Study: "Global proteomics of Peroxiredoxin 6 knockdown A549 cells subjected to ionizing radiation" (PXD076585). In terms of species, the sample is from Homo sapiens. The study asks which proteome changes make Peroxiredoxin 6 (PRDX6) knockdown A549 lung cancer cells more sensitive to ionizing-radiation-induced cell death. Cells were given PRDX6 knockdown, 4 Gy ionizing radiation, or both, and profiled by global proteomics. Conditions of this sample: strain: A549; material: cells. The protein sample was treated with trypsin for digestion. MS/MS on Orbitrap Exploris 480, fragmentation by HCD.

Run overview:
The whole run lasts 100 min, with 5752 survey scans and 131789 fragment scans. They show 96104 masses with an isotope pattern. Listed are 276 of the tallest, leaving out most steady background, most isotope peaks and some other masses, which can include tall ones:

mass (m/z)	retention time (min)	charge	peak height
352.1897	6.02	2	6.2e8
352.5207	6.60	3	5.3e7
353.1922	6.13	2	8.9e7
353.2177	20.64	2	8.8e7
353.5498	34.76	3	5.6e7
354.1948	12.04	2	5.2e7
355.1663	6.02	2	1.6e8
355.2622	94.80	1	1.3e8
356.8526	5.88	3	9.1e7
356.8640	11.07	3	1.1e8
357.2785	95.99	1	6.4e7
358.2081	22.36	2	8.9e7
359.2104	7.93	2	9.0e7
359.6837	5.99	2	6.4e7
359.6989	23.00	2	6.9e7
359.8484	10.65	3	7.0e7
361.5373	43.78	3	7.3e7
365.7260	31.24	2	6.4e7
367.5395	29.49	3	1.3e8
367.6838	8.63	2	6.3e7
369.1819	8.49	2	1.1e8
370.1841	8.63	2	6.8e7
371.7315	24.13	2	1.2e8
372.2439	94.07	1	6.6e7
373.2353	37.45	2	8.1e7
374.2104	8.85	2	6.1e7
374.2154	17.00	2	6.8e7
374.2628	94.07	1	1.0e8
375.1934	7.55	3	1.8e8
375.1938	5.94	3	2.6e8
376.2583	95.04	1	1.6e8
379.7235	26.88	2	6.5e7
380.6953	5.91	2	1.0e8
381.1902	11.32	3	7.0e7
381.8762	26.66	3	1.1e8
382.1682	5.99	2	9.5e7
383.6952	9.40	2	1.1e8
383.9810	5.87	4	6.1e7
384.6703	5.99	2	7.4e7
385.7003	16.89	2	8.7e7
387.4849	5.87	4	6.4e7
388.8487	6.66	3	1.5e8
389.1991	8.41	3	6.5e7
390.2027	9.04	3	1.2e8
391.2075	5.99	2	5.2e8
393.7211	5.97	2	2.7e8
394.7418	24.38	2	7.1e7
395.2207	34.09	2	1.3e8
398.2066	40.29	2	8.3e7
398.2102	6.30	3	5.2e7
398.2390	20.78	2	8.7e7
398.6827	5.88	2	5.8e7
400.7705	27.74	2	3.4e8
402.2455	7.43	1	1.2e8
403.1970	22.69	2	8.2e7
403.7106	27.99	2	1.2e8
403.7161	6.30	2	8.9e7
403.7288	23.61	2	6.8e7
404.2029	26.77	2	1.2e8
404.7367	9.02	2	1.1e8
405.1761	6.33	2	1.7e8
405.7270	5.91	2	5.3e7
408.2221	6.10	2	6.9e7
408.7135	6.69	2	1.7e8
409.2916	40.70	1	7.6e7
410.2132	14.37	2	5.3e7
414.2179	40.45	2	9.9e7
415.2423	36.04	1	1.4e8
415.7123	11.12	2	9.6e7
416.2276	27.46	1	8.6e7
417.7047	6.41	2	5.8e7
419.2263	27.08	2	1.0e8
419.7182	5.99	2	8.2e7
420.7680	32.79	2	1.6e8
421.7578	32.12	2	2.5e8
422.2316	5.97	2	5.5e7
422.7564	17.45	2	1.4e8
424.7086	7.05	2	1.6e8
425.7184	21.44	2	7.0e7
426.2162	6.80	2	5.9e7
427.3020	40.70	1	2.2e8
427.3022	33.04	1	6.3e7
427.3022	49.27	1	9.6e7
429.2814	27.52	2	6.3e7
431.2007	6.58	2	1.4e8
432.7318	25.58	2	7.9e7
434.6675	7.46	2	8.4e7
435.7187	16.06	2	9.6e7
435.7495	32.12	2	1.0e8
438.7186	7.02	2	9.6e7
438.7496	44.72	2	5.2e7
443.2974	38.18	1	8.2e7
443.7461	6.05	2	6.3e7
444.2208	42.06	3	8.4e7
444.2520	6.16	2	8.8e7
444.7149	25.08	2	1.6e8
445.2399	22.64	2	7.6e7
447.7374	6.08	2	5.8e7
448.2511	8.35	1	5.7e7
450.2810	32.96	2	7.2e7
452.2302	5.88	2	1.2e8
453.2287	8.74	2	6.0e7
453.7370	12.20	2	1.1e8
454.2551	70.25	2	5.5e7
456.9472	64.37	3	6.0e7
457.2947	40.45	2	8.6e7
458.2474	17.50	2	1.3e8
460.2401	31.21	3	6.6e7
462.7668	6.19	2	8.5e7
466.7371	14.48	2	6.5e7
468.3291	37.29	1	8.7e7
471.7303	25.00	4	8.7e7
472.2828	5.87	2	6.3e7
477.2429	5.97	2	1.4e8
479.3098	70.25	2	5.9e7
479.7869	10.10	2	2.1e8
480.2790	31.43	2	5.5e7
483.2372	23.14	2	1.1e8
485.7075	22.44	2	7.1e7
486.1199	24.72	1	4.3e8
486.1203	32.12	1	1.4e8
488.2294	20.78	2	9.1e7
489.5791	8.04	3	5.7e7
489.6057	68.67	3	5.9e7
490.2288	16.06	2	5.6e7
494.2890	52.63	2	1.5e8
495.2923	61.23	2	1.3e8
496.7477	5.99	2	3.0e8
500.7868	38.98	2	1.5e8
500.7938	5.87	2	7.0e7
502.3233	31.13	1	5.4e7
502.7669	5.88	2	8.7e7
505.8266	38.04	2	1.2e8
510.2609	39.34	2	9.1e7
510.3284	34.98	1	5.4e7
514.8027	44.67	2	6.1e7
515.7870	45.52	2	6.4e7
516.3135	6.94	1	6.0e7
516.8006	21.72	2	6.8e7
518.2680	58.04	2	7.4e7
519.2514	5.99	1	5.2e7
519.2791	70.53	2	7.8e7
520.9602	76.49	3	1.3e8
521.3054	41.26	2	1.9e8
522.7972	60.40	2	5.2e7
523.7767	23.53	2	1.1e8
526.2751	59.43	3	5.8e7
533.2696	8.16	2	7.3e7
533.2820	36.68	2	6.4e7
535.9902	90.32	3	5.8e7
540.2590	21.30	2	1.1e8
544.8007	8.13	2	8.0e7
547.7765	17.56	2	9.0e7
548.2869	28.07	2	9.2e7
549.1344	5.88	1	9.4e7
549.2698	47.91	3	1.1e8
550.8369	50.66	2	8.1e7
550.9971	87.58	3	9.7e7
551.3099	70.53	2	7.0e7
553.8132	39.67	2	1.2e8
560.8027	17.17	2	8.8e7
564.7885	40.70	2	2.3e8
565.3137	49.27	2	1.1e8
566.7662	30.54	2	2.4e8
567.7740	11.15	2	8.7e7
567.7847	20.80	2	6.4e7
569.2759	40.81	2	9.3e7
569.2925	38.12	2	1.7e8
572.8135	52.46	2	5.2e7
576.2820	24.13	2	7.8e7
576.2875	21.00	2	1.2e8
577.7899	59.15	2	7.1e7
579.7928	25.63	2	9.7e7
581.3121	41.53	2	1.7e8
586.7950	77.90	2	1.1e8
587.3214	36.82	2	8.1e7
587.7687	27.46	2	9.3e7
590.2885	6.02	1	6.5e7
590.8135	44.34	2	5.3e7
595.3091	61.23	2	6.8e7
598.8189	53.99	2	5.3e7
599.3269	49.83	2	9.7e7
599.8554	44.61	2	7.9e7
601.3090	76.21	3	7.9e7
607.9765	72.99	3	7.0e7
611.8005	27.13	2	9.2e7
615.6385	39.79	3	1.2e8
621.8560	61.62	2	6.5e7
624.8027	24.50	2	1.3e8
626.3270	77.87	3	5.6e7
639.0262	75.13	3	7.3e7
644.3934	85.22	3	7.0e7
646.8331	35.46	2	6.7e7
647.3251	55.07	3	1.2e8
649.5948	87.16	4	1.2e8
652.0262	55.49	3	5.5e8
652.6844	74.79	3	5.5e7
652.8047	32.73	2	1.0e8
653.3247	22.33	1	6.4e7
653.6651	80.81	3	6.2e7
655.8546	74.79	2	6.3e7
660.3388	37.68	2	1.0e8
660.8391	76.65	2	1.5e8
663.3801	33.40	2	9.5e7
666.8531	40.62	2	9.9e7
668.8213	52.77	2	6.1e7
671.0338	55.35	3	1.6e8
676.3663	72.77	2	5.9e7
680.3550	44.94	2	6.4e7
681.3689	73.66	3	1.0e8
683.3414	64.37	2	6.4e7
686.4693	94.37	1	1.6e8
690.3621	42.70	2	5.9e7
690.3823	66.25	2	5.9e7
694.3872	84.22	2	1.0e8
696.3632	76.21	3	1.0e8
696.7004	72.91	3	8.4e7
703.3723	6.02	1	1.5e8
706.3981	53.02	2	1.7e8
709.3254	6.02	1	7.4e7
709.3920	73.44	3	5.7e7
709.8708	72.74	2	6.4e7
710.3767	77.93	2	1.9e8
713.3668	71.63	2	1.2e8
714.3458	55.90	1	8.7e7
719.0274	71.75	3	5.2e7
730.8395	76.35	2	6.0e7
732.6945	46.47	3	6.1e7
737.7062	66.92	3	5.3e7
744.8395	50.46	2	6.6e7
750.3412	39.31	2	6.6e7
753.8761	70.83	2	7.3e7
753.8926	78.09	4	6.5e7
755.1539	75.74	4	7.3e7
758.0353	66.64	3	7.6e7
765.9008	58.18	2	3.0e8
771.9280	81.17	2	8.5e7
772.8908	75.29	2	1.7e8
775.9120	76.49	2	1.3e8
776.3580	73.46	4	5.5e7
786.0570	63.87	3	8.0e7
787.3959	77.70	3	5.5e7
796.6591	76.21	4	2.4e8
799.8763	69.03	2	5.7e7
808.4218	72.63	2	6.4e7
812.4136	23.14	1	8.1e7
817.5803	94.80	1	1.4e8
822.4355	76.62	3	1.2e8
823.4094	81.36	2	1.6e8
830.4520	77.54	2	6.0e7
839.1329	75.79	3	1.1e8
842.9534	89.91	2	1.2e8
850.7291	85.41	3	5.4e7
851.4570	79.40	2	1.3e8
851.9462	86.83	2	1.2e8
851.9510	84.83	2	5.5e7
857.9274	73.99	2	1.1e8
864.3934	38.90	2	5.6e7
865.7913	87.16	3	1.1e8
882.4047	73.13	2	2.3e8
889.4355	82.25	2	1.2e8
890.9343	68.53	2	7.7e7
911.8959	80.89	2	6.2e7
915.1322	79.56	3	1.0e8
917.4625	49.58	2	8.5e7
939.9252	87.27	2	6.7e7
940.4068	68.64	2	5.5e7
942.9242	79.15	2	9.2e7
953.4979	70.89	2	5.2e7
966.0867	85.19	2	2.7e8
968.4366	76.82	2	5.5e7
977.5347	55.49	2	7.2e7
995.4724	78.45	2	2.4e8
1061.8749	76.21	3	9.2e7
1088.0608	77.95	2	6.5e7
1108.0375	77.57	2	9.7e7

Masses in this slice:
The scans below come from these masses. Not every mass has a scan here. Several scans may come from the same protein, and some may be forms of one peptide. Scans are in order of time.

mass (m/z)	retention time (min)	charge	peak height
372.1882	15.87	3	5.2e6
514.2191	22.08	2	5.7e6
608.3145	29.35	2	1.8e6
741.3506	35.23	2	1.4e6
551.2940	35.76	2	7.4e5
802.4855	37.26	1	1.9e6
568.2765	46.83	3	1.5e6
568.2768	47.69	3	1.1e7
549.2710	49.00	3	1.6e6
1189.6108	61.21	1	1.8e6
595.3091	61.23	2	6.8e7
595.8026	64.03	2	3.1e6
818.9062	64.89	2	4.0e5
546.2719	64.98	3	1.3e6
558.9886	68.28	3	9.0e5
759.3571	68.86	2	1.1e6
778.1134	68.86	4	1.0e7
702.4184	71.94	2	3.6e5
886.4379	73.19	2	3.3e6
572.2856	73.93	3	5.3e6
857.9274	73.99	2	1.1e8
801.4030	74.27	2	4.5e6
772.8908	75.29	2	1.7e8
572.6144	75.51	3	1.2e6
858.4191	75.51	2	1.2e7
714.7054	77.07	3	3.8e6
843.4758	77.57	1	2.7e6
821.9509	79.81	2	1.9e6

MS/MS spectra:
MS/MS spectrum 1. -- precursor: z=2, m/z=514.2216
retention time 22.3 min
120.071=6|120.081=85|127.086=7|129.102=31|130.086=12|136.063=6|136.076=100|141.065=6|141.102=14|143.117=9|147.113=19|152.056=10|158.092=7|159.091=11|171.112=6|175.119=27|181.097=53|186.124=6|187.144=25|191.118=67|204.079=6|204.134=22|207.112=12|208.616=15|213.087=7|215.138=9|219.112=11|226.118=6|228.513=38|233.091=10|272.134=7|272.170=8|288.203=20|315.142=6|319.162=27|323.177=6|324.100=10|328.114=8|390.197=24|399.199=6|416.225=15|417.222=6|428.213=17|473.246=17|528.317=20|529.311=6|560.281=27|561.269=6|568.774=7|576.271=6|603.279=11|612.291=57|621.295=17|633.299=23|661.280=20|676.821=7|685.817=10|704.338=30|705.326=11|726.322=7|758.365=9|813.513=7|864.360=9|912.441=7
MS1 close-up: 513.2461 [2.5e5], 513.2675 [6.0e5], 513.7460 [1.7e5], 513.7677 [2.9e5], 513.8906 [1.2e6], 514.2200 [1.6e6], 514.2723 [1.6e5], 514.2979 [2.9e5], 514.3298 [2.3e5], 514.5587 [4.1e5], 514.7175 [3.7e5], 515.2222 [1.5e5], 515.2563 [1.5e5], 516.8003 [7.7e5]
Candidate: YC[Carbamidomethyl]AGWAD[Carbamidomethyl]K
How sure: medium, 75%
Annotated peaks:
ion	m/z
y1	147.113
y2	319.162
y3	390.197
y4	576.271
y5	633.299
y6	704.338
y7	864.360
b2	324.100
y1-H2O	129.102
y1-NH3	130.086
AGW internal	315.142
imm(Y)	136.076
imm(W)	159.091

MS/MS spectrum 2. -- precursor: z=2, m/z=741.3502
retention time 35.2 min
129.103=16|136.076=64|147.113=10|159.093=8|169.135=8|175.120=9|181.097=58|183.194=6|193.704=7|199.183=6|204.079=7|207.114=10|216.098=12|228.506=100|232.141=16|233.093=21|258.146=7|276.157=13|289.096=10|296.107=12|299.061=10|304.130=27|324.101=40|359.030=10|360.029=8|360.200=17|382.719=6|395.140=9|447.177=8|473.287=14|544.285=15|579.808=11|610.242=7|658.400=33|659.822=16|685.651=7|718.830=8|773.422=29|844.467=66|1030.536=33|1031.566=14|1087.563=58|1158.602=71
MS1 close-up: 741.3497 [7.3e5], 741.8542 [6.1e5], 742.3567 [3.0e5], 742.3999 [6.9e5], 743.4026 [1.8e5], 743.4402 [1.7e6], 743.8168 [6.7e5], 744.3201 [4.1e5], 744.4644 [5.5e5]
Candidate: YC[Carbamidomethyl]AGWADK[Carbamidomethyl]IQGR
How sure: medium, 75%
Annotated peaks:
ion	m/z
y1	175.120
y2	232.141
y3	360.200
y4	473.287
y5	658.400
y6	773.422
y7	844.467
y8	1030.536
y9	1087.563
y9²⁺	544.285
y10	1158.602
y10²⁺	579.808
y11²⁺	659.822
b2	324.101
b3	395.140
a2	296.107
C[Carbamidomethyl]AG internal	289.096
imm(Y)	136.076
imm(W)	159.093

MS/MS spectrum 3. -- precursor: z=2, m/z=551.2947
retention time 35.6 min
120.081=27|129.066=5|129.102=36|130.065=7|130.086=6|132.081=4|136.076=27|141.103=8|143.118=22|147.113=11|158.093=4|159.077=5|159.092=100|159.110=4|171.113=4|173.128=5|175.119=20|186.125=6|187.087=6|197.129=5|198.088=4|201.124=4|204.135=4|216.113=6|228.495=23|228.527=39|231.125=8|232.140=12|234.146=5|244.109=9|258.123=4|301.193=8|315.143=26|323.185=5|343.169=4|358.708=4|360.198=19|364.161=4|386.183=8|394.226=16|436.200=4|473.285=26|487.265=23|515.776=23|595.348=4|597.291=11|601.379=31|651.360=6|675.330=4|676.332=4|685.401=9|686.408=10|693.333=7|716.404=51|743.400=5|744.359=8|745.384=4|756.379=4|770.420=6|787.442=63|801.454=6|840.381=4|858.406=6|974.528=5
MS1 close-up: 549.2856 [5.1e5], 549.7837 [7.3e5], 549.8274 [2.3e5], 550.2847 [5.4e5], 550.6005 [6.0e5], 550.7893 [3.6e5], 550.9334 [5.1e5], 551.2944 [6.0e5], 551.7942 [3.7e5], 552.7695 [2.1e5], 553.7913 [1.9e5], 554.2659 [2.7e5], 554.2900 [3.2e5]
Candidate: AGWADKIQGR
How sure: high, 99%
Annotated peaks:
ion	m/z
y1	175.119
y2	232.140
y3	360.198
y4	473.285
y5	601.379
y5²⁺	301.193
y6	716.404
y6²⁺	358.708
y7	787.442
y7²⁺	394.226
y8²⁺	487.265
y9²⁺	515.776
b2	129.066
b3	315.143
b4	386.183
y1-NH3	158.093
y3-NH3	343.169
y7-NH3	770.420
GW-CO internal	216.113
GW internal	244.109
WA internal	258.123
imm(W)	159.092

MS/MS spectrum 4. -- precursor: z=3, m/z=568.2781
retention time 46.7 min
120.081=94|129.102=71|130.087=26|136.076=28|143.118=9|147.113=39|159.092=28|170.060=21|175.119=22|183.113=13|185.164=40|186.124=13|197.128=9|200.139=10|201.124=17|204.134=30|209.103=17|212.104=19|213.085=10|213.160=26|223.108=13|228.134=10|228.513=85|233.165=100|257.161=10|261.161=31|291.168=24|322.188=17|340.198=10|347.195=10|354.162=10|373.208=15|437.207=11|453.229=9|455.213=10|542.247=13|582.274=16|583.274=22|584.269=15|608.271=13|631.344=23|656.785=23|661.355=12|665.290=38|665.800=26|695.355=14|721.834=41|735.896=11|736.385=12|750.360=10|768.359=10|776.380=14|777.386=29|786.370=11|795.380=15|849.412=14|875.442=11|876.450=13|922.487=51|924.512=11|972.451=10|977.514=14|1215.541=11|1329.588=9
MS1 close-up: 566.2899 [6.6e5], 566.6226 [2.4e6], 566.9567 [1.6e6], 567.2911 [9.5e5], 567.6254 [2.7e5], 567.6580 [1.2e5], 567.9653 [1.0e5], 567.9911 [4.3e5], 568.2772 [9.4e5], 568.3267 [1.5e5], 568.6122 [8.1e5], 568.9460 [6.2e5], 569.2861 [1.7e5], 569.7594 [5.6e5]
Candidate: IFINNEWH[Carbamidomethyl]DSVSGK
How sure: low, 45%
Next best: IFINNEWHD[Carbamidomethyl]SVSGK [very low, 25%]
The peaks do not settle the modification site.
Annotated peaks under the best match:
ion	m/z
y1	147.113
y2	204.134
y3	291.168
y7	786.370
y8	972.451
y10	1215.541
y10²⁺	608.271
y11	1329.588
y11²⁺	665.290
y12²⁺	721.834
y13²⁺	795.380
b2	261.161
b12²⁺	750.360
y1-H2O	129.102
y1-NH3	130.087
y2-H2O	186.124
y4-NH3	373.208
y7-H2O	768.359
y9-H2O²⁺	542.247
y11-NH3²⁺	656.785
a2	233.165
IN-CO internal	200.139
IN internal	228.134
imm(F)	120.081
imm(W)	159.092

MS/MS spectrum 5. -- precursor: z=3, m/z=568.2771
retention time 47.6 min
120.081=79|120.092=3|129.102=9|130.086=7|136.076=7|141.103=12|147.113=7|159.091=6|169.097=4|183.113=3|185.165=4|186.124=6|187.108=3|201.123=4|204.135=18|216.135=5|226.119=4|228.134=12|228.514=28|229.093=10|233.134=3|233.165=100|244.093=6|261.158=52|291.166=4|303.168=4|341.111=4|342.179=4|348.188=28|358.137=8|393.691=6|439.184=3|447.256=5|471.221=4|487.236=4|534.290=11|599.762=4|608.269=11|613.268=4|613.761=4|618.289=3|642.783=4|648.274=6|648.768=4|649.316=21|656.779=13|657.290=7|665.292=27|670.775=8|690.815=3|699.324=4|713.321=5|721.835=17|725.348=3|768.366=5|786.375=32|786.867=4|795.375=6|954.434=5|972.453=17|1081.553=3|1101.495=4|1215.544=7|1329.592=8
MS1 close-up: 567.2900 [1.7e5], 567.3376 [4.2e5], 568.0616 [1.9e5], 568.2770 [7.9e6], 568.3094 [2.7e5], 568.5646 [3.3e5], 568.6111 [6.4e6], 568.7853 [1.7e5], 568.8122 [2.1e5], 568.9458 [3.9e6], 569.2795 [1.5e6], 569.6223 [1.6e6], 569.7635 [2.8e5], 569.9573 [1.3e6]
Candidate: not identified

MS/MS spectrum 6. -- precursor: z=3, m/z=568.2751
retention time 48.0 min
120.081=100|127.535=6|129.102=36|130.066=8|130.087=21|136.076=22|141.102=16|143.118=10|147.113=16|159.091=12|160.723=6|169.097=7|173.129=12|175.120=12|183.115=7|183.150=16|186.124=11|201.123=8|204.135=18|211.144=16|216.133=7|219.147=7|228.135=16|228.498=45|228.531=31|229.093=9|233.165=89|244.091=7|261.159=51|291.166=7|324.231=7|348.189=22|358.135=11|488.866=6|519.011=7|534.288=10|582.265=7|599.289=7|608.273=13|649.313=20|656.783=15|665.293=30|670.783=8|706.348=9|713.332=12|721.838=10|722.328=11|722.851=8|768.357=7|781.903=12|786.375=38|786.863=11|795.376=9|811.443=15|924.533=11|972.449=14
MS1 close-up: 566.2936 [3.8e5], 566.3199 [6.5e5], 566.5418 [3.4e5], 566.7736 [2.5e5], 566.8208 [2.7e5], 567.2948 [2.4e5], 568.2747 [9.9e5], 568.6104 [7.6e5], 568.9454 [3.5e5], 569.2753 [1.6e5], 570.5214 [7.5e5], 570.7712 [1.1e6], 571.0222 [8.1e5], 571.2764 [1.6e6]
Candidate: IFINNEWHD[Carbamidomethyl]SVSGK
How sure: very low, 30%
Annotated peaks:
ion	m/z
y1	147.113
y2	204.135
y3	291.166
y6	649.313
y7	786.375
y8	972.449
y10²⁺	608.273
y11²⁺	665.293
y12²⁺	721.838
y13²⁺	795.376
b2	261.159
y1-H2O	129.102
y1-NH3	130.087
y2-H2O	186.124
y7-H2O	768.357
y11-NH3²⁺	656.783
y12-NH3²⁺	713.332
y13-NH3²⁺	786.863
a2	233.165
IN internal	228.135
NN internal	229.093
NE internal	244.091
NNE internal	358.135
imm(F)	120.081
imm(W)	159.091

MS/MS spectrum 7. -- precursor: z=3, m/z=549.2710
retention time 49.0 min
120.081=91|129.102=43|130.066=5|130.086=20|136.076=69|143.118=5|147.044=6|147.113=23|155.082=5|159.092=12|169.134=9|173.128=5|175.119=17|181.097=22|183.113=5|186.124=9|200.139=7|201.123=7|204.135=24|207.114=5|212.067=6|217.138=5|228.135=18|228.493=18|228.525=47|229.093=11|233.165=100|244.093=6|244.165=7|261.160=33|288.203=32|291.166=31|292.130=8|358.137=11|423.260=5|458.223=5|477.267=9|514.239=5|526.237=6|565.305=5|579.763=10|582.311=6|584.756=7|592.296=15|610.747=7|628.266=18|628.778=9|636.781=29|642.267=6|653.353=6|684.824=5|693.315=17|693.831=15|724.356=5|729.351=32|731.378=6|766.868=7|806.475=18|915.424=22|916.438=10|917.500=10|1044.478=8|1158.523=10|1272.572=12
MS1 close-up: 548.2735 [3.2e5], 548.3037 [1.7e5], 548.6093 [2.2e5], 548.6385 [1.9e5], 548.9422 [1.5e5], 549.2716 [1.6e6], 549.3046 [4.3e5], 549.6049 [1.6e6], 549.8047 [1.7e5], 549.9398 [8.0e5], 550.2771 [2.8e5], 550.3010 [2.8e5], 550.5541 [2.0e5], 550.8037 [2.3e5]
Candidate: IFINNEWHDSVSGK
How sure: high, 99%
Annotated peaks:
ion	m/z
y1	147.113
y2	204.135
y3	291.166
y5	477.267
y6	592.296
y7	729.351
y8	915.424
y8²⁺	458.223
y9	1044.478
y10	1158.523
y10²⁺	579.763
y11	1272.572
y11²⁺	636.781
y12²⁺	693.315
y13²⁺	766.868
b2	261.160
b6	731.378
b10²⁺	628.778
y1-H2O	129.102
y1-NH3	130.086
y2-H2O	186.124
y11-NH3²⁺	628.266
y12-NH3²⁺	684.824
a2	233.165
IN-CO internal	200.139
IN internal	228.135
NN internal	229.093
NE internal	244.093
NNE internal	358.137
imm(F)	120.081
imm(W)	159.092

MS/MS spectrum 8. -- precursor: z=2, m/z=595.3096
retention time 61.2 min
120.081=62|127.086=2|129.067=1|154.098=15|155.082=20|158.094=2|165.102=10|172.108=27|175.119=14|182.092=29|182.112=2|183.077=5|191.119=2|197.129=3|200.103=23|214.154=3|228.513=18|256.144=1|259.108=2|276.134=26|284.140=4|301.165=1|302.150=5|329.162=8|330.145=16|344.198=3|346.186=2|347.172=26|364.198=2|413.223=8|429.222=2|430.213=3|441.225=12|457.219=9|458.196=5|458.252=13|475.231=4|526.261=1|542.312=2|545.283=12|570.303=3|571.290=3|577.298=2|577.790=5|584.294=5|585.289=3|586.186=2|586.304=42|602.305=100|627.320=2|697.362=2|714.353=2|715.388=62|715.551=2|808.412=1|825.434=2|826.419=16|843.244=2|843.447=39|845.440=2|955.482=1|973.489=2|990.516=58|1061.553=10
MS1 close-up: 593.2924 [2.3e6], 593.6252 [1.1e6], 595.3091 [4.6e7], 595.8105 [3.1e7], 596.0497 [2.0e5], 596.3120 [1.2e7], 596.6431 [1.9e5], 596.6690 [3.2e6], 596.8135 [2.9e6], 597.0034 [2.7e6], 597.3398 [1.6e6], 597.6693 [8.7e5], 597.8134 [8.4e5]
Candidate: QAFQIGSPWR
How sure: high, 99%
Annotated peaks:
ion	m/z
y1	175.119
y3	458.252
y4	545.283
y5	602.305
y6	715.388
y7	843.447
y8	990.516
y9	1061.553
b2	200.103
b3	347.172
b4	475.231
y1-NH3	158.094
y3-NH3	441.225
y5-H2O	584.294
y7-H2O	825.434
y7-NH3	826.419
y7-H2O²⁺	413.223
y8-NH3	973.489
b2-H2O	182.092
b2-NH3	183.077
b3-H2O	329.162
b3-NH3	330.145
b4-H2O	457.219
b5-H2O	570.303
b5-NH3	571.290
b6-H2O	627.320
b7-H2O	714.353
a2	172.108
precursor-H2O²⁺	586.304
PW-CO internal	256.144
FQ internal	276.134
PW internal	284.140
imm(F)	120.081

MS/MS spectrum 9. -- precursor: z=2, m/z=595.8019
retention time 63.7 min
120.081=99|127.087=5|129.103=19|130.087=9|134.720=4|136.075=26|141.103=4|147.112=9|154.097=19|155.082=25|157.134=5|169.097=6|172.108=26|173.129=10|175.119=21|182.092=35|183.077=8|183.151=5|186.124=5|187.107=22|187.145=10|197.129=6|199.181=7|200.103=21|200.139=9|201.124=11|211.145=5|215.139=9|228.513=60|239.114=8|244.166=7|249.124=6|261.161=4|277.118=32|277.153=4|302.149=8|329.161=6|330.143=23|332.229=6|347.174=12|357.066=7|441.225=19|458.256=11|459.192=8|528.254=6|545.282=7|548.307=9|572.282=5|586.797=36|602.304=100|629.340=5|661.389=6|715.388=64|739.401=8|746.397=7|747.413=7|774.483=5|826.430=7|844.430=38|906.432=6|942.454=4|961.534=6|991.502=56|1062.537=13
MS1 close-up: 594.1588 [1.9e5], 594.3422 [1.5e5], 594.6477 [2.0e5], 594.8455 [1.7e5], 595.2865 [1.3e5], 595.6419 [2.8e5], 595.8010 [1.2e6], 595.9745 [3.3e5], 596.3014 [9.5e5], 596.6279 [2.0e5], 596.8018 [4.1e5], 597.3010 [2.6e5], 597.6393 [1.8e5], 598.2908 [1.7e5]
Compared with scan 8, this peptide measures about 0.98 Da heavier. Shared peaks include scan 8's b2, b3, y1, y4, y5 and y6. Moved by the same mass: that scan's y7 to 844.430, y8 to 991.502, y9 to 1062.537.
Candidate: QAFQ[Deamidated]IGSPWR
How sure: high, 99%
Annotated peaks:
ion	m/z
y1	175.119
y4	545.282
y5	602.304
y6	715.388
y7	844.430
y8	991.502
y9	1062.537
b2	200.103
b3	347.174
y3-NH3	441.225
y4-NH3	528.254
b2-H2O	182.092
b2-NH3	183.077
b3-H2O	329.161
b3-NH3	330.143
b4-NH3	459.192
a2	172.108
precursor-H2O²⁺	586.797
FQ[Deamidated]-CO internal	249.124
FQ[Deamidated] internal	277.118
imm(F)	120.081

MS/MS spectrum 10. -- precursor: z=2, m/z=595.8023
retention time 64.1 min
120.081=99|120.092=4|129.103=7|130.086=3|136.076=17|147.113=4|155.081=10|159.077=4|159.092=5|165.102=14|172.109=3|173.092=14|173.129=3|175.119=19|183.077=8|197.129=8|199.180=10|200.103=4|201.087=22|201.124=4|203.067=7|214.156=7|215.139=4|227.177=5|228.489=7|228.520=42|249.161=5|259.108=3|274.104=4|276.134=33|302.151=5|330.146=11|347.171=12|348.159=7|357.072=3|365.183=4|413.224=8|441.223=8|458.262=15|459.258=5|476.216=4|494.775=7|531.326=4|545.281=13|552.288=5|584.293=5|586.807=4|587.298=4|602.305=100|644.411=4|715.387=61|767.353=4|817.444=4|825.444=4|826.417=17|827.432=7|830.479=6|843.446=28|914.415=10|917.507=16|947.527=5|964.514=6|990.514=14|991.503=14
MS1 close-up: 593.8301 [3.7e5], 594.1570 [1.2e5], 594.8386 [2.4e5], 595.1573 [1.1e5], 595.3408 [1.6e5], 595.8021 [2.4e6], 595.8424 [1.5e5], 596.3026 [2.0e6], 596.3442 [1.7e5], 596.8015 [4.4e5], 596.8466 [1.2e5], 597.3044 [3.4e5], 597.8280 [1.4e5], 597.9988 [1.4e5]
Same precursor as scan 9 and at about the same time. A modification may sit on another residue here, which would move the fragments between the two sites. The peaks in common include that scan's y1, y4, y5 and y6.
Candidate: Q[Deamidated]AFQIGSPWR
How sure: high, 98%
Annotated peaks:
ion	m/z
y1	175.119
y4	545.281
y5	602.305
y6	715.387
y7	843.446
y8	990.514
b2	201.087
b3	348.159
b4	476.216
y3-NH3	441.223
y5-H2O	584.293
y7-H2O	825.444
y7-NH3	826.417
y7-H2O²⁺	413.224
b2-H2O	183.077
b3-H2O	330.146
a2	173.092
FQ internal	276.134
AFQ internal	347.171
imm(F)	120.081
imm(W)	159.092

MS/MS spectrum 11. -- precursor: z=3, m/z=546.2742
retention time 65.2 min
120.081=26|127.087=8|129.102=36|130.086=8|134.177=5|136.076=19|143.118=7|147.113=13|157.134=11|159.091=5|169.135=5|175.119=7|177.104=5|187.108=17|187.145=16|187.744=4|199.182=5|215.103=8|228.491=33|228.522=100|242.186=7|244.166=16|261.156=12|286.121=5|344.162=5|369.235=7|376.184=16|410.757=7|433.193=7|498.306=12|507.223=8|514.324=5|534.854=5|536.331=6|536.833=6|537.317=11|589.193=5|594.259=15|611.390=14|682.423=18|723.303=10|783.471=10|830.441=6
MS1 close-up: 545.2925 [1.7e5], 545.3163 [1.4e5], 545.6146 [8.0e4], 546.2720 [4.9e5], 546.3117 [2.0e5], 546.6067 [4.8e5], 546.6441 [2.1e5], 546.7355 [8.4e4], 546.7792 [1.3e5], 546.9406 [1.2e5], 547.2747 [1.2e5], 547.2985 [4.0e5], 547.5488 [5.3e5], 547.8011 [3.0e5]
Candidate: DRLLLATMESMN[Deamidated]GGK
How sure: high, 98%
Annotated peaks:
ion	m/z
y1	147.113
y3	261.156
y4	376.184
y5	507.223
y6	594.259
y7	723.303
b4	498.306
b5	611.390
b6	682.423
b7	783.471
y1-H2O	129.102
y1-NH3	130.086
y2-NH3	187.108

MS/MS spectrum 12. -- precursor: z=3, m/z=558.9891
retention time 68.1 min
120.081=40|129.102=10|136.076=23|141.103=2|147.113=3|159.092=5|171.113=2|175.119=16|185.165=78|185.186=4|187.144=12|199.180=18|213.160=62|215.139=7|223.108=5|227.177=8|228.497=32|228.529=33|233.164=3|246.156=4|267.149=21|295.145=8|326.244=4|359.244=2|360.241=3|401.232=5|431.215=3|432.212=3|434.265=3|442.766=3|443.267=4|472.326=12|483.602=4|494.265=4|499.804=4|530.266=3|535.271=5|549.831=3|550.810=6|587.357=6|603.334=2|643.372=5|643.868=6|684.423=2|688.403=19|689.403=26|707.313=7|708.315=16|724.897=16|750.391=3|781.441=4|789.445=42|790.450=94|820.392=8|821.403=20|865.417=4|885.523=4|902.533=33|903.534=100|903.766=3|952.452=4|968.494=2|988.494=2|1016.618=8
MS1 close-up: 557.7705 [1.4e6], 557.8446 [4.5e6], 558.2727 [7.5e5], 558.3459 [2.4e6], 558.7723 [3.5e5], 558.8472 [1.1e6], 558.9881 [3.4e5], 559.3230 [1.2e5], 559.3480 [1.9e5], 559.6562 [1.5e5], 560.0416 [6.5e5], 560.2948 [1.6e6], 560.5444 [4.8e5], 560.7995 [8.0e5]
Candidate: LLYK[Carbamidomethyl]LADLIERDR
How sure: low, 40%
Annotated peaks:
ion	m/z
y1	175.119
y6²⁺	401.232
y8²⁺	494.265
y9²⁺	550.810
y10²⁺	643.372
y11²⁺	724.897
y11³⁺	483.602
y12²⁺	781.441
b2	227.177
a2	199.180
imm(Y)	136.076
y10²⁺+i	643.868

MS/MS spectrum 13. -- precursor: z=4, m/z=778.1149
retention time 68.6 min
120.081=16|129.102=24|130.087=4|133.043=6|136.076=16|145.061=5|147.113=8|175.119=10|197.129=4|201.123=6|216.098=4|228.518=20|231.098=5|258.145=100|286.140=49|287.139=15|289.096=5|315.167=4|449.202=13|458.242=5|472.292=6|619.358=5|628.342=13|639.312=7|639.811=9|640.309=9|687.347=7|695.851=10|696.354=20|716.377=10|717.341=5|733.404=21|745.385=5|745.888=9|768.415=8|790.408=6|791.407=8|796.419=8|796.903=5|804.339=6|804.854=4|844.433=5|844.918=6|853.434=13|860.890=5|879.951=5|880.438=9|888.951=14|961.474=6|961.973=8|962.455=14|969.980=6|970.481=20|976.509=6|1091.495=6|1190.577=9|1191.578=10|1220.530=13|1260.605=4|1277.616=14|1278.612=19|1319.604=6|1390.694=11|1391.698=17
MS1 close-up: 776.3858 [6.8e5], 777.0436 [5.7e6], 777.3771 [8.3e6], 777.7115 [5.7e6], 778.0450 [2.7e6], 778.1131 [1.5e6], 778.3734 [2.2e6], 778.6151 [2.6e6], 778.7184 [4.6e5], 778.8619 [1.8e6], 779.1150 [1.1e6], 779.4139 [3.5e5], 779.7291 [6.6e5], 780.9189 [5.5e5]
Candidate: KFPVFNPATEEELC[Carbamidomethyl]QVEEGDK[Carbamidomethyl]EDVDK
How sure: very low, 15%
Next best: KFPVFNPATEEELC[Carbamidomethyl]QVEEGDKED[Carbamidomethyl]VDK [very low, 5%]; KFPVFNPATEEELC[Carbamidomethyl]QVEEGDKEDVD[Carbamidomethyl]K [very low, 5%]; KFPVFNPATEEELC[Carbamidomethyl]QVEEGDKE[Carbamidomethyl]DVDK [very low, 5%]
The peaks do not settle the modification site.
Annotated peaks under the best match:
ion	m/z
y1	147.113
y6	790.408
y8	962.455
y9	1091.495
y10	1220.530
y11	1319.604
y13²⁺	804.339
y14²⁺	860.890
b4	472.292
b5	619.358
b6	733.404
b11	1260.605
y1-H2O	129.102
y1-NH3	130.087
b6-NH3	716.377
imm(F)	120.081
imm(C(cam))	133.043

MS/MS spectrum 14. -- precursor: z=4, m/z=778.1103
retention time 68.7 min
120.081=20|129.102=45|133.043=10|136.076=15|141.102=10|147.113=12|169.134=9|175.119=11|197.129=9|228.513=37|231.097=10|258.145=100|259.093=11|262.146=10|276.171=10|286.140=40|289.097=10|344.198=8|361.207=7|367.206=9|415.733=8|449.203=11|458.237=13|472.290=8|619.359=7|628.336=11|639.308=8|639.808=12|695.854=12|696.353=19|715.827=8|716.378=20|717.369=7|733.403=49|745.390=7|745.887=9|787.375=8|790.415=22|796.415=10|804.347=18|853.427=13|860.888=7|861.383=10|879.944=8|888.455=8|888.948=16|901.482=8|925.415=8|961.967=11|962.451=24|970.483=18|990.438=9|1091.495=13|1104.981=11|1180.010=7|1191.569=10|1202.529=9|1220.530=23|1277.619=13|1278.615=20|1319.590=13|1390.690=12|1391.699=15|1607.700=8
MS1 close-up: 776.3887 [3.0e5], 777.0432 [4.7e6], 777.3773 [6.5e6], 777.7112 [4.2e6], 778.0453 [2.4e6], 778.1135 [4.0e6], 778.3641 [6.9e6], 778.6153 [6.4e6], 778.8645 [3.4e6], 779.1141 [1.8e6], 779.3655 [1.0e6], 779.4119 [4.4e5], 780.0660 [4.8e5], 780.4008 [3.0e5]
Candidate: KFPVFNPATEEELC[Carbamidomethyl]QVEEGDK[Carbamidomethyl]EDVDK
How sure: very low, 30%
Next best: KFPVFNPATEEELC[Carbamidomethyl]QVEEGDKED[Carbamidomethyl]VDK [very low, 15%]; KFPVFNPATEEELC[Carbamidomethyl]QVEEGD[Carbamidomethyl]KEDVDK [very low, 15%]; KFPVFNPATEEELC[Carbamidomethyl]QVEEGDKE[Carbamidomethyl]DVDK [very low, 15%]
The peaks do not settle the modification site.
Annotated peaks under the best match:
ion	m/z
y1	147.113
y3	361.207
y8	962.451
y9	1091.495
y10	1220.530
y11	1319.590
y13	1607.700
y13²⁺	804.347
y14²⁺	860.888
y15²⁺	925.415
y18²⁺	1104.981
b2	276.171
b4	472.290
b5	619.359
b6	733.403
b6²⁺	367.206
b7²⁺	415.733
b8	901.482
y1-H2O	129.102
y10-H2O	1202.529
y12-NH3²⁺	715.827
y20-H2O²⁺	1180.010
b6-NH3	716.378
FPV internal	344.198
PVFN internal	458.237
imm(F)	120.081
imm(C(cam))	133.043
y14²⁺+i	861.383

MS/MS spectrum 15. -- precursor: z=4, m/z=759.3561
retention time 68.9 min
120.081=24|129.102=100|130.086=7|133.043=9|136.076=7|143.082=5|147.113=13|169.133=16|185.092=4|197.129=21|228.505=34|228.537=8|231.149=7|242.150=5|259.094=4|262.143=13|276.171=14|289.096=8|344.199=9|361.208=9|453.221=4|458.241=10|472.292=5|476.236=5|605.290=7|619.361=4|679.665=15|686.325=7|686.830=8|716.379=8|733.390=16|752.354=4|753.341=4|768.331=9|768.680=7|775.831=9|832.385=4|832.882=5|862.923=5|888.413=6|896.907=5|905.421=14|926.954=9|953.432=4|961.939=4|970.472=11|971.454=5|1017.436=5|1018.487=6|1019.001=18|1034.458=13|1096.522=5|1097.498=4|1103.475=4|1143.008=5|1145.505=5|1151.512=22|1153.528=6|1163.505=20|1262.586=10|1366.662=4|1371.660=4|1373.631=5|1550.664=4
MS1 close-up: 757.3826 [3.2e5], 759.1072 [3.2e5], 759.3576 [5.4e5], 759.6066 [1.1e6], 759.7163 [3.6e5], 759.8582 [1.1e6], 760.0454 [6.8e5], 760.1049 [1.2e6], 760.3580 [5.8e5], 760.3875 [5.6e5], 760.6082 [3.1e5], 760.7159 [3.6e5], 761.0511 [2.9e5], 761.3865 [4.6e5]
Candidate: KFPVFNPAT[Dehydrated]EEELC[Carbamidomethyl]QVEEGDKEDVDK
How sure: low, 60%
Next best: KFPVFNPATE[Dehydrated]EELC[Carbamidomethyl]QVEEGDKEDVDK [very low, 10%]; KFPVFNPATEE[Dehydrated]ELC[Carbamidomethyl]QVEEGDKEDVDK [very low, 10%]
The peaks do not settle the modification site.
Annotated peaks under the best match:
ion	m/z
y1	147.113
y2	262.143
y3	361.208
y4	476.236
y8	905.421
y8²⁺	453.221
y9	1034.458
y10	1163.505
y11	1262.586
y13	1550.664
y13²⁺	775.831
y14²⁺	832.385
y15²⁺	896.907
b2	276.171
b4	472.292
b5	619.361
b6	733.390
b12	1371.660
b12²⁺	686.325
b20²⁺	1151.512
y1-H2O	129.102
y1-NH3	130.086
y9-NH3	1017.436
y10-H2O	1145.505
y12-NH3	1373.631
b6-NH3	716.379
b20-NH3²⁺	1143.008
FPV internal	344.199
PVFN internal	458.241
imm(F)	120.081
imm(C(cam))	133.043
b12²⁺+i	686.830
y14²⁺+i	832.882

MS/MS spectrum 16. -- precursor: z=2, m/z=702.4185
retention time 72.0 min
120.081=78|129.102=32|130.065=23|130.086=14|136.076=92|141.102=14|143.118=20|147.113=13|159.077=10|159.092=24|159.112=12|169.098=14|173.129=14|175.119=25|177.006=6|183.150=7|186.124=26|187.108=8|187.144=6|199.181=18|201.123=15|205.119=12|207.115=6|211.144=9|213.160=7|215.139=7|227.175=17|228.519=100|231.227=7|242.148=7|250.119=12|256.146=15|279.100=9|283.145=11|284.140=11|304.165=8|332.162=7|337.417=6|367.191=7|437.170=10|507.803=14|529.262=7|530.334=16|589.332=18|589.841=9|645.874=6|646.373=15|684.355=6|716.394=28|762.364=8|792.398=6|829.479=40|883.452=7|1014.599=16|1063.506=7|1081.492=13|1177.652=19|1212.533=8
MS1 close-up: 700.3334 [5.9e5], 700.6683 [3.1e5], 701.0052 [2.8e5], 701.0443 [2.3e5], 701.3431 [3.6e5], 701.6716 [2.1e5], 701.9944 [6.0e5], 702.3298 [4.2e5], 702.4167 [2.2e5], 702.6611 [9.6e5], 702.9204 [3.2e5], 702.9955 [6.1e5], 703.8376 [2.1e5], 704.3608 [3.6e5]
Candidate: LLYK[Carbamidomethyl]LADLIER
How sure: fairly high, 90%
Annotated peaks:
ion	m/z
y1	175.119
y2	304.165
y4	530.334
y6	716.394
y7	829.479
y8	1014.599
y8²⁺	507.803
y9	1177.652
y9²⁺	589.332
y10²⁺	645.874
b2	227.175
a2	199.181
imm(Y)	136.076

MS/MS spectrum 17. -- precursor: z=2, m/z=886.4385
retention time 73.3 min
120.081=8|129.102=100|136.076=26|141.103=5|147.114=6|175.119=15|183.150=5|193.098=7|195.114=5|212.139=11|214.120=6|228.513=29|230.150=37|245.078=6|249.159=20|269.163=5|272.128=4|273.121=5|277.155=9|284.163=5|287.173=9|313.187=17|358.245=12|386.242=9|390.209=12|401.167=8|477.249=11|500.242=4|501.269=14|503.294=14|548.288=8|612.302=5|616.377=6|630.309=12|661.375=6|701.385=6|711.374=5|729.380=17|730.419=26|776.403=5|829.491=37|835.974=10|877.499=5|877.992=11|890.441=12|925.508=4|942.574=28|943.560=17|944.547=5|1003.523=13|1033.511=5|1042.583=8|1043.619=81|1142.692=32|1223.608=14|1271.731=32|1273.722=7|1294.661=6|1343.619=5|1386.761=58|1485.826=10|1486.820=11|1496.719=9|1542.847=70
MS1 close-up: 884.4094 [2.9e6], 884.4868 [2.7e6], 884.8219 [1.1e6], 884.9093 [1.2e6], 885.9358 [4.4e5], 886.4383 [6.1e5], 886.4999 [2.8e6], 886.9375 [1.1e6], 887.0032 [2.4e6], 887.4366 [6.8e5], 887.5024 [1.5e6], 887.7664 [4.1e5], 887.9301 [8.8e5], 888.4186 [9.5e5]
Candidate: not identified

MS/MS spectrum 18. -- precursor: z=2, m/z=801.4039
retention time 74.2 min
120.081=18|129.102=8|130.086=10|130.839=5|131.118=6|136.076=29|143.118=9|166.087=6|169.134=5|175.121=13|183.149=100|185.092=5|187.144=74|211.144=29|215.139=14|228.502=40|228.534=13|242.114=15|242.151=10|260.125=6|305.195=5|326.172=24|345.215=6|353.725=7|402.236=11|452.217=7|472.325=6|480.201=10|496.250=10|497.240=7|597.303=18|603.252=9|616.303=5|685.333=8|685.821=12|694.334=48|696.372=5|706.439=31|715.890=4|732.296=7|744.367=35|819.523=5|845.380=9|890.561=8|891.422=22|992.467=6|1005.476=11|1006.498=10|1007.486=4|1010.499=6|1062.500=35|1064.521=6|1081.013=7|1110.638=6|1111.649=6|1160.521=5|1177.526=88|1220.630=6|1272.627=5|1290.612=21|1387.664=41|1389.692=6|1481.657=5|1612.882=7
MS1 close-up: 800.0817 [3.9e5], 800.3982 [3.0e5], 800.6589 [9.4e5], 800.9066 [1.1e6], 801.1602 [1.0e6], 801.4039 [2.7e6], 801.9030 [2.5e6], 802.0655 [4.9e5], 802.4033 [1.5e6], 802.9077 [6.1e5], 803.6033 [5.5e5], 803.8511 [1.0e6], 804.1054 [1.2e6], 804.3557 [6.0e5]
Candidate: no reliable match

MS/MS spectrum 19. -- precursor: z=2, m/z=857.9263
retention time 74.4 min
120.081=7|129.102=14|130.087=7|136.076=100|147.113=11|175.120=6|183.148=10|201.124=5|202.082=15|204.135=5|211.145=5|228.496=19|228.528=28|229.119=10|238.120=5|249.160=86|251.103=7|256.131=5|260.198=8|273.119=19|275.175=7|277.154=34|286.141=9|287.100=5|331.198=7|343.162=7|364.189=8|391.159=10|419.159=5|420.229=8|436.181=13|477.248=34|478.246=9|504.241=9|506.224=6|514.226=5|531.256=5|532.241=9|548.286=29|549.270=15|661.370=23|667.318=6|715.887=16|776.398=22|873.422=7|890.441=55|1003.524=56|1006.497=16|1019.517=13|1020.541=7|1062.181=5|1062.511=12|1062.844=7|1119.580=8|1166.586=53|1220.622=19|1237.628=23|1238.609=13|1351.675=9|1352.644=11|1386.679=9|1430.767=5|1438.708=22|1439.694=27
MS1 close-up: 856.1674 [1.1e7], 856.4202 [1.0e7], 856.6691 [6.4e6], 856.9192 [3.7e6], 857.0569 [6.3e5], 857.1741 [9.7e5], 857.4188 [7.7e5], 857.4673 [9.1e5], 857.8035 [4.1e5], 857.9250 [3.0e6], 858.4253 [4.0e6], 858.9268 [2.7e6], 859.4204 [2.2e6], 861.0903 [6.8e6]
Candidate: LYSNAYLNDLAGC[Carbamidomethyl]IK
How sure: high, 99%
Annotated peaks:
ion	m/z
y1	147.113
y2	260.198
y3	420.229
y4	477.248
y5	548.286
y6	661.370
y7	776.398
y8	890.441
y9	1003.524
y10	1166.586
y11	1237.628
y12	1351.675
y13	1438.708
b2	277.154
b3	364.189
b5	549.270
b11	1238.609
y1-H2O	129.102
y1-NH3	130.087
y8-NH3	873.422
b5-H2O	531.256
b5-NH3	532.241
a2	249.160
DL-CO internal	201.124
SN internal	202.082
DL internal	229.119
YS internal	251.103
SNA internal	273.119
LND internal	343.162
YSNA internal	436.181
YLND internal	506.224
imm(Y)	136.076

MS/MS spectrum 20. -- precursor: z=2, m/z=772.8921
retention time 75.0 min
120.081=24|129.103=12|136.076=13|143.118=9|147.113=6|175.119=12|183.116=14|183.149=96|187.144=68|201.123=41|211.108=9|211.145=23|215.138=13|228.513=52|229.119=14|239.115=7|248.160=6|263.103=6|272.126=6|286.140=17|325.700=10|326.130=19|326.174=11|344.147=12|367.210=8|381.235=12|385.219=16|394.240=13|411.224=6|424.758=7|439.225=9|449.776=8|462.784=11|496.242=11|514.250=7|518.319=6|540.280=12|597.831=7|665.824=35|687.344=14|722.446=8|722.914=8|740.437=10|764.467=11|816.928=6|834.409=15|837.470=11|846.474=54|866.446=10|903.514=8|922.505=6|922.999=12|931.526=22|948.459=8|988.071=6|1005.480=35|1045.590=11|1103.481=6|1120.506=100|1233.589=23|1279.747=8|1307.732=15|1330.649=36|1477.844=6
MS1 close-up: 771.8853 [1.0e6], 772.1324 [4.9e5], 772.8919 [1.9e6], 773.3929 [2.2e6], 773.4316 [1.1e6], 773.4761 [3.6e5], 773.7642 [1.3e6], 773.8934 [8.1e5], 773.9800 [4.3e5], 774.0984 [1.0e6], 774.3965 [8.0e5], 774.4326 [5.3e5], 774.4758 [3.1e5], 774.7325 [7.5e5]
Candidate: TIPIDGNFFTYTR
How sure: high, 99%
Annotated peaks:
ion	m/z
y1	175.119
y3	439.225
y4	540.280
y5	687.344
y6	834.409
y7	948.459
y8	1005.480
y9	1120.506
y10	1233.589
y11	1330.649
y11²⁺	665.824
b2	215.138
y9-NH3	1103.481
a2	187.144
IDG internal	286.140
PID internal	326.174
imm(F)	120.081
imm(Y)	136.076

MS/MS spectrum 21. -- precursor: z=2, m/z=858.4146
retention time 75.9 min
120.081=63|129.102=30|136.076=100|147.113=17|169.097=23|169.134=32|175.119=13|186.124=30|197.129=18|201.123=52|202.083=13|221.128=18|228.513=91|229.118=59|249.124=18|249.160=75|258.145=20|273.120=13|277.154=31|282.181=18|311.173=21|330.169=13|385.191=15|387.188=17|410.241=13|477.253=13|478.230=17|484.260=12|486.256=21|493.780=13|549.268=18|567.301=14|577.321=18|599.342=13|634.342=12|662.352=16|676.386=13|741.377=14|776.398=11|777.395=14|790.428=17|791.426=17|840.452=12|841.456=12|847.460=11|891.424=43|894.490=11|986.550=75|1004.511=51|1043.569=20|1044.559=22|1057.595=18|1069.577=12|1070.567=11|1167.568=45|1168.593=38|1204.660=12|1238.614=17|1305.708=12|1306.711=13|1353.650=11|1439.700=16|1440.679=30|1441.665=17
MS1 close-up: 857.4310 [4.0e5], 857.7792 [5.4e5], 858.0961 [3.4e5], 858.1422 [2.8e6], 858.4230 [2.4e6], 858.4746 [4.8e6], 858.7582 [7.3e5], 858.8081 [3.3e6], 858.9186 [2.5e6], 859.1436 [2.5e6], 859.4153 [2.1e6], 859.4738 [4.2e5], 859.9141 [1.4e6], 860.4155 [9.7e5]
Relative to scan 19, this peptide measures about 0.98 Da heavier. Shared peaks include that scan's b2, b5, y1, y4 and y7. Moved by the same mass: that scan's y8 to 891.424, y9 to 1004.511, y10 to 1167.568, y11 to 1238.614, y13 to 1439.700.
Candidate: LYSNAYLN[Deamidated]DLAGC[Carbamidomethyl]IK
How sure: fairly high, 85%
Annotated peaks:
ion	m/z
y1	147.113
y4	477.253
y7	776.398
y8	891.424
y9	1004.511
y10	1167.568
y11	1238.614
y13	1439.700
b2	277.154
b4	478.230
b5	549.268
y1-H2O	129.102
a2	249.160
SNA internal	273.120
imm(Y)	136.076

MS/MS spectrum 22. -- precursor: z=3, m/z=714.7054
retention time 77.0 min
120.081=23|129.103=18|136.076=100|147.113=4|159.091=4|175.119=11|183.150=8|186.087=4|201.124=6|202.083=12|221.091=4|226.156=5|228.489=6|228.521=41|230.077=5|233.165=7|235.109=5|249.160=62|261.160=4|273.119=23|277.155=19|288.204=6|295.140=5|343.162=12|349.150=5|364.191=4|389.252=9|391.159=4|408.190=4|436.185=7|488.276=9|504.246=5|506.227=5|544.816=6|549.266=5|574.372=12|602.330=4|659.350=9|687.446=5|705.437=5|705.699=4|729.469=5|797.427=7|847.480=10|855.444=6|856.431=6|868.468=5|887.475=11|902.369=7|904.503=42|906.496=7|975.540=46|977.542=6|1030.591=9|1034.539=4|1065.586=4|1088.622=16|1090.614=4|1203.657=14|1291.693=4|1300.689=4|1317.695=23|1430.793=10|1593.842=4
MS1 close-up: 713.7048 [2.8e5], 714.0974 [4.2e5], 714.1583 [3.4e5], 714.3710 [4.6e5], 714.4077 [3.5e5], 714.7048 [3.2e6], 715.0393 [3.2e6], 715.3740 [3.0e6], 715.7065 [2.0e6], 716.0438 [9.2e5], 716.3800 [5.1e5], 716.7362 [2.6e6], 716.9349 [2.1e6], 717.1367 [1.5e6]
Relative to scan 19, the neutral mass is about 427.26 Da heavier. Recurring here: scan 19's b2, b3 and b5. Moved by the same mass: scan 19's y1 to 574.372 (y4 here), y2 to 687.446 (y5 here), y3 to 847.480 (y6 here), y4 to 904.503 (y7 here), y5 to 975.540 (y8 here).
Candidate: LYSNAYLNDLAGC[Carbamidomethyl]IK[Carbamidomethyl]TLR
How sure: fairly high, 90%
Annotated peaks:
ion	m/z
y1	175.119
y2	288.204
y3	389.252
y4	574.372
y5	687.446
y6	847.480
y7	904.503
y8	975.540
y8²⁺	488.276
y9	1088.622
y9²⁺	544.816
y10	1203.657
y10²⁺	602.330
y11	1317.695
y11²⁺	659.350
y12	1430.793
y13	1593.842
y13²⁺	797.427
b2	277.155
b3	364.191
b5	549.266
y7-NH3	887.475
a2	249.160
NA internal	186.087
SN internal	202.083
ND internal	230.077
AY internal	235.109
SNA internal	273.119
LND internal	343.162
NAY internal	349.150
YSNA internal	436.185
YLND internal	506.227
imm(Y)	136.076

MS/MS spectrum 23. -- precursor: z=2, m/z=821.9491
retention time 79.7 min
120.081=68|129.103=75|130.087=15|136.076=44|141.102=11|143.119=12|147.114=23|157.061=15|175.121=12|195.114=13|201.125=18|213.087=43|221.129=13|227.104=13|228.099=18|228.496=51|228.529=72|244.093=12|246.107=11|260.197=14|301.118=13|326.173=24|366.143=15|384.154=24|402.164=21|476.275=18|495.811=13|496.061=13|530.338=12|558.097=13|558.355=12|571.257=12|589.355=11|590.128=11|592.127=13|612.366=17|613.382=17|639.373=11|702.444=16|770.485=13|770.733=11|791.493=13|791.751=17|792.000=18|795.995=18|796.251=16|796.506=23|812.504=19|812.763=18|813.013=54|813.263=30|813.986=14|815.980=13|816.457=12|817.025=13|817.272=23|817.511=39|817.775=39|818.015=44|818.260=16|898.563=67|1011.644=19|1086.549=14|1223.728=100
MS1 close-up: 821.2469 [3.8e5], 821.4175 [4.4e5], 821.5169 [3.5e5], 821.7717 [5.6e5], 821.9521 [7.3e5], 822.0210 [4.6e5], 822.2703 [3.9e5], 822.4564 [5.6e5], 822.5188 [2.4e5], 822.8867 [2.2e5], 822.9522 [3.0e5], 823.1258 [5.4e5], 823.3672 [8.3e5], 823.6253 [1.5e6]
Candidate: SSSGTPDLPVLLTDLK
How sure: high, 99%
Annotated peaks:
ion	m/z
y1	147.114
y2	260.197
y4	476.275
y5	589.355
y6	702.444
y8	898.563
y9	1011.644
y11	1223.728
y11²⁺	612.366
y1-H2O	129.103
y1-NH3	130.087
b2-H2O	157.061
b3-H2O	244.093
b4-H2O	301.118
b5-H2O	402.164
SGT-H2O internal	228.099
SGT internal	246.107
PDL internal	326.173
PVLLTD internal	639.373

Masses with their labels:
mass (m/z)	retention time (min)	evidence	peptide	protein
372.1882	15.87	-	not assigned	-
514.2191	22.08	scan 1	YC[Carbamidomethyl]AGWAD[Carbamidomethyl]K (uncertain)	ALDH1A1, if the peptide is right
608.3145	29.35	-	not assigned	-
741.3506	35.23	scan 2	YC[Carbamidomethyl]AGWADK[Carbamidomethyl]IQGR (uncertain)	ALDH1A1, if the peptide is right
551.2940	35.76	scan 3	AGWADKIQGR	ALDH1A1
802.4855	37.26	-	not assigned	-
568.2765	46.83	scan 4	IFINNEWH[Carbamidomethyl]DSVSGK (only a guess)	ALDH1A1, if the peptide is right
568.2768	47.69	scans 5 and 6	IFINNEWHD[Carbamidomethyl]SVSGK (only a guess)	ALDH1A1, if the peptide is right
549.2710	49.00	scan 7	IFINNEWHDSVSGK	ALDH1A1
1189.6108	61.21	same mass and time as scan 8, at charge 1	QAFQIGSPWR	ALDH1A1
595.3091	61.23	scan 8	QAFQIGSPWR	ALDH1A1
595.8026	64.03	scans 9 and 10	QAFQ[Deamidated]IGSPWR	ALDH1A1
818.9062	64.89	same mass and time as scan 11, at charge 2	DRLLLATMESMN[Deamidated]GGK	ALDH1A1
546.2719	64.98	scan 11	DRLLLATMESMN[Deamidated]GGK	ALDH1A1
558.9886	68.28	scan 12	LLYK[Carbamidomethyl]LADLIERDR (only a guess)	ALDH1A1, if the peptide is right
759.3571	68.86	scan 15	KFPVFNPAT[Dehydrated]EEELC[Carbamidomethyl]QVEEGDKEDVDK (site uncertain)	ALDH1A1
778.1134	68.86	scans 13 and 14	KFPVFNPATEEELC[Carbamidomethyl]QVEEGDK[Carbamidomethyl]EDVDK (only a guess)	ALDH1A1, if the peptide is right
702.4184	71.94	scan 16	LLYK[Carbamidomethyl]LADLIER	ALDH1A1
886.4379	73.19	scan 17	not assigned	-
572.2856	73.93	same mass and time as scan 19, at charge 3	LYSNAYLNDLAGC[Carbamidomethyl]IK	ALDH1A1
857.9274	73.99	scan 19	LYSNAYLNDLAGC[Carbamidomethyl]IK	ALDH1A1
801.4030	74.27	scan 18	not assigned	-
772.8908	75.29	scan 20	TIPIDGNFFTYTR	ALDH1A1
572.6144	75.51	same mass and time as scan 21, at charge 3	LYSNAYLN[Deamidated]DLAGC[Carbamidomethyl]IK	ALDH1A1
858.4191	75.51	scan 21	LYSNAYLN[Deamidated]DLAGC[Carbamidomethyl]IK	ALDH1A1
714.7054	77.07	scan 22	LYSNAYLNDLAGC[Carbamidomethyl]IK[Carbamidomethyl]TLR	ALDH1A1
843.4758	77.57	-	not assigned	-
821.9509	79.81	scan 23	SSSGTPDLPVLLTDLK	ALDH1A1

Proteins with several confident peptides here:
- Scans 3, 7, 8, 9, 10, 11, 15, 16, 19, 20, 21, 22 and 23: 10 peptides of Aldehyde dehydrogenase 1A1 (ALDH1A1, P00352). These scans cover residues 2-17, 23-62, 69-78, 88-131 and 134-156 of its 501 residues. Scans 1, 2, 4, 6, 12, 13 and 14 may belong here too.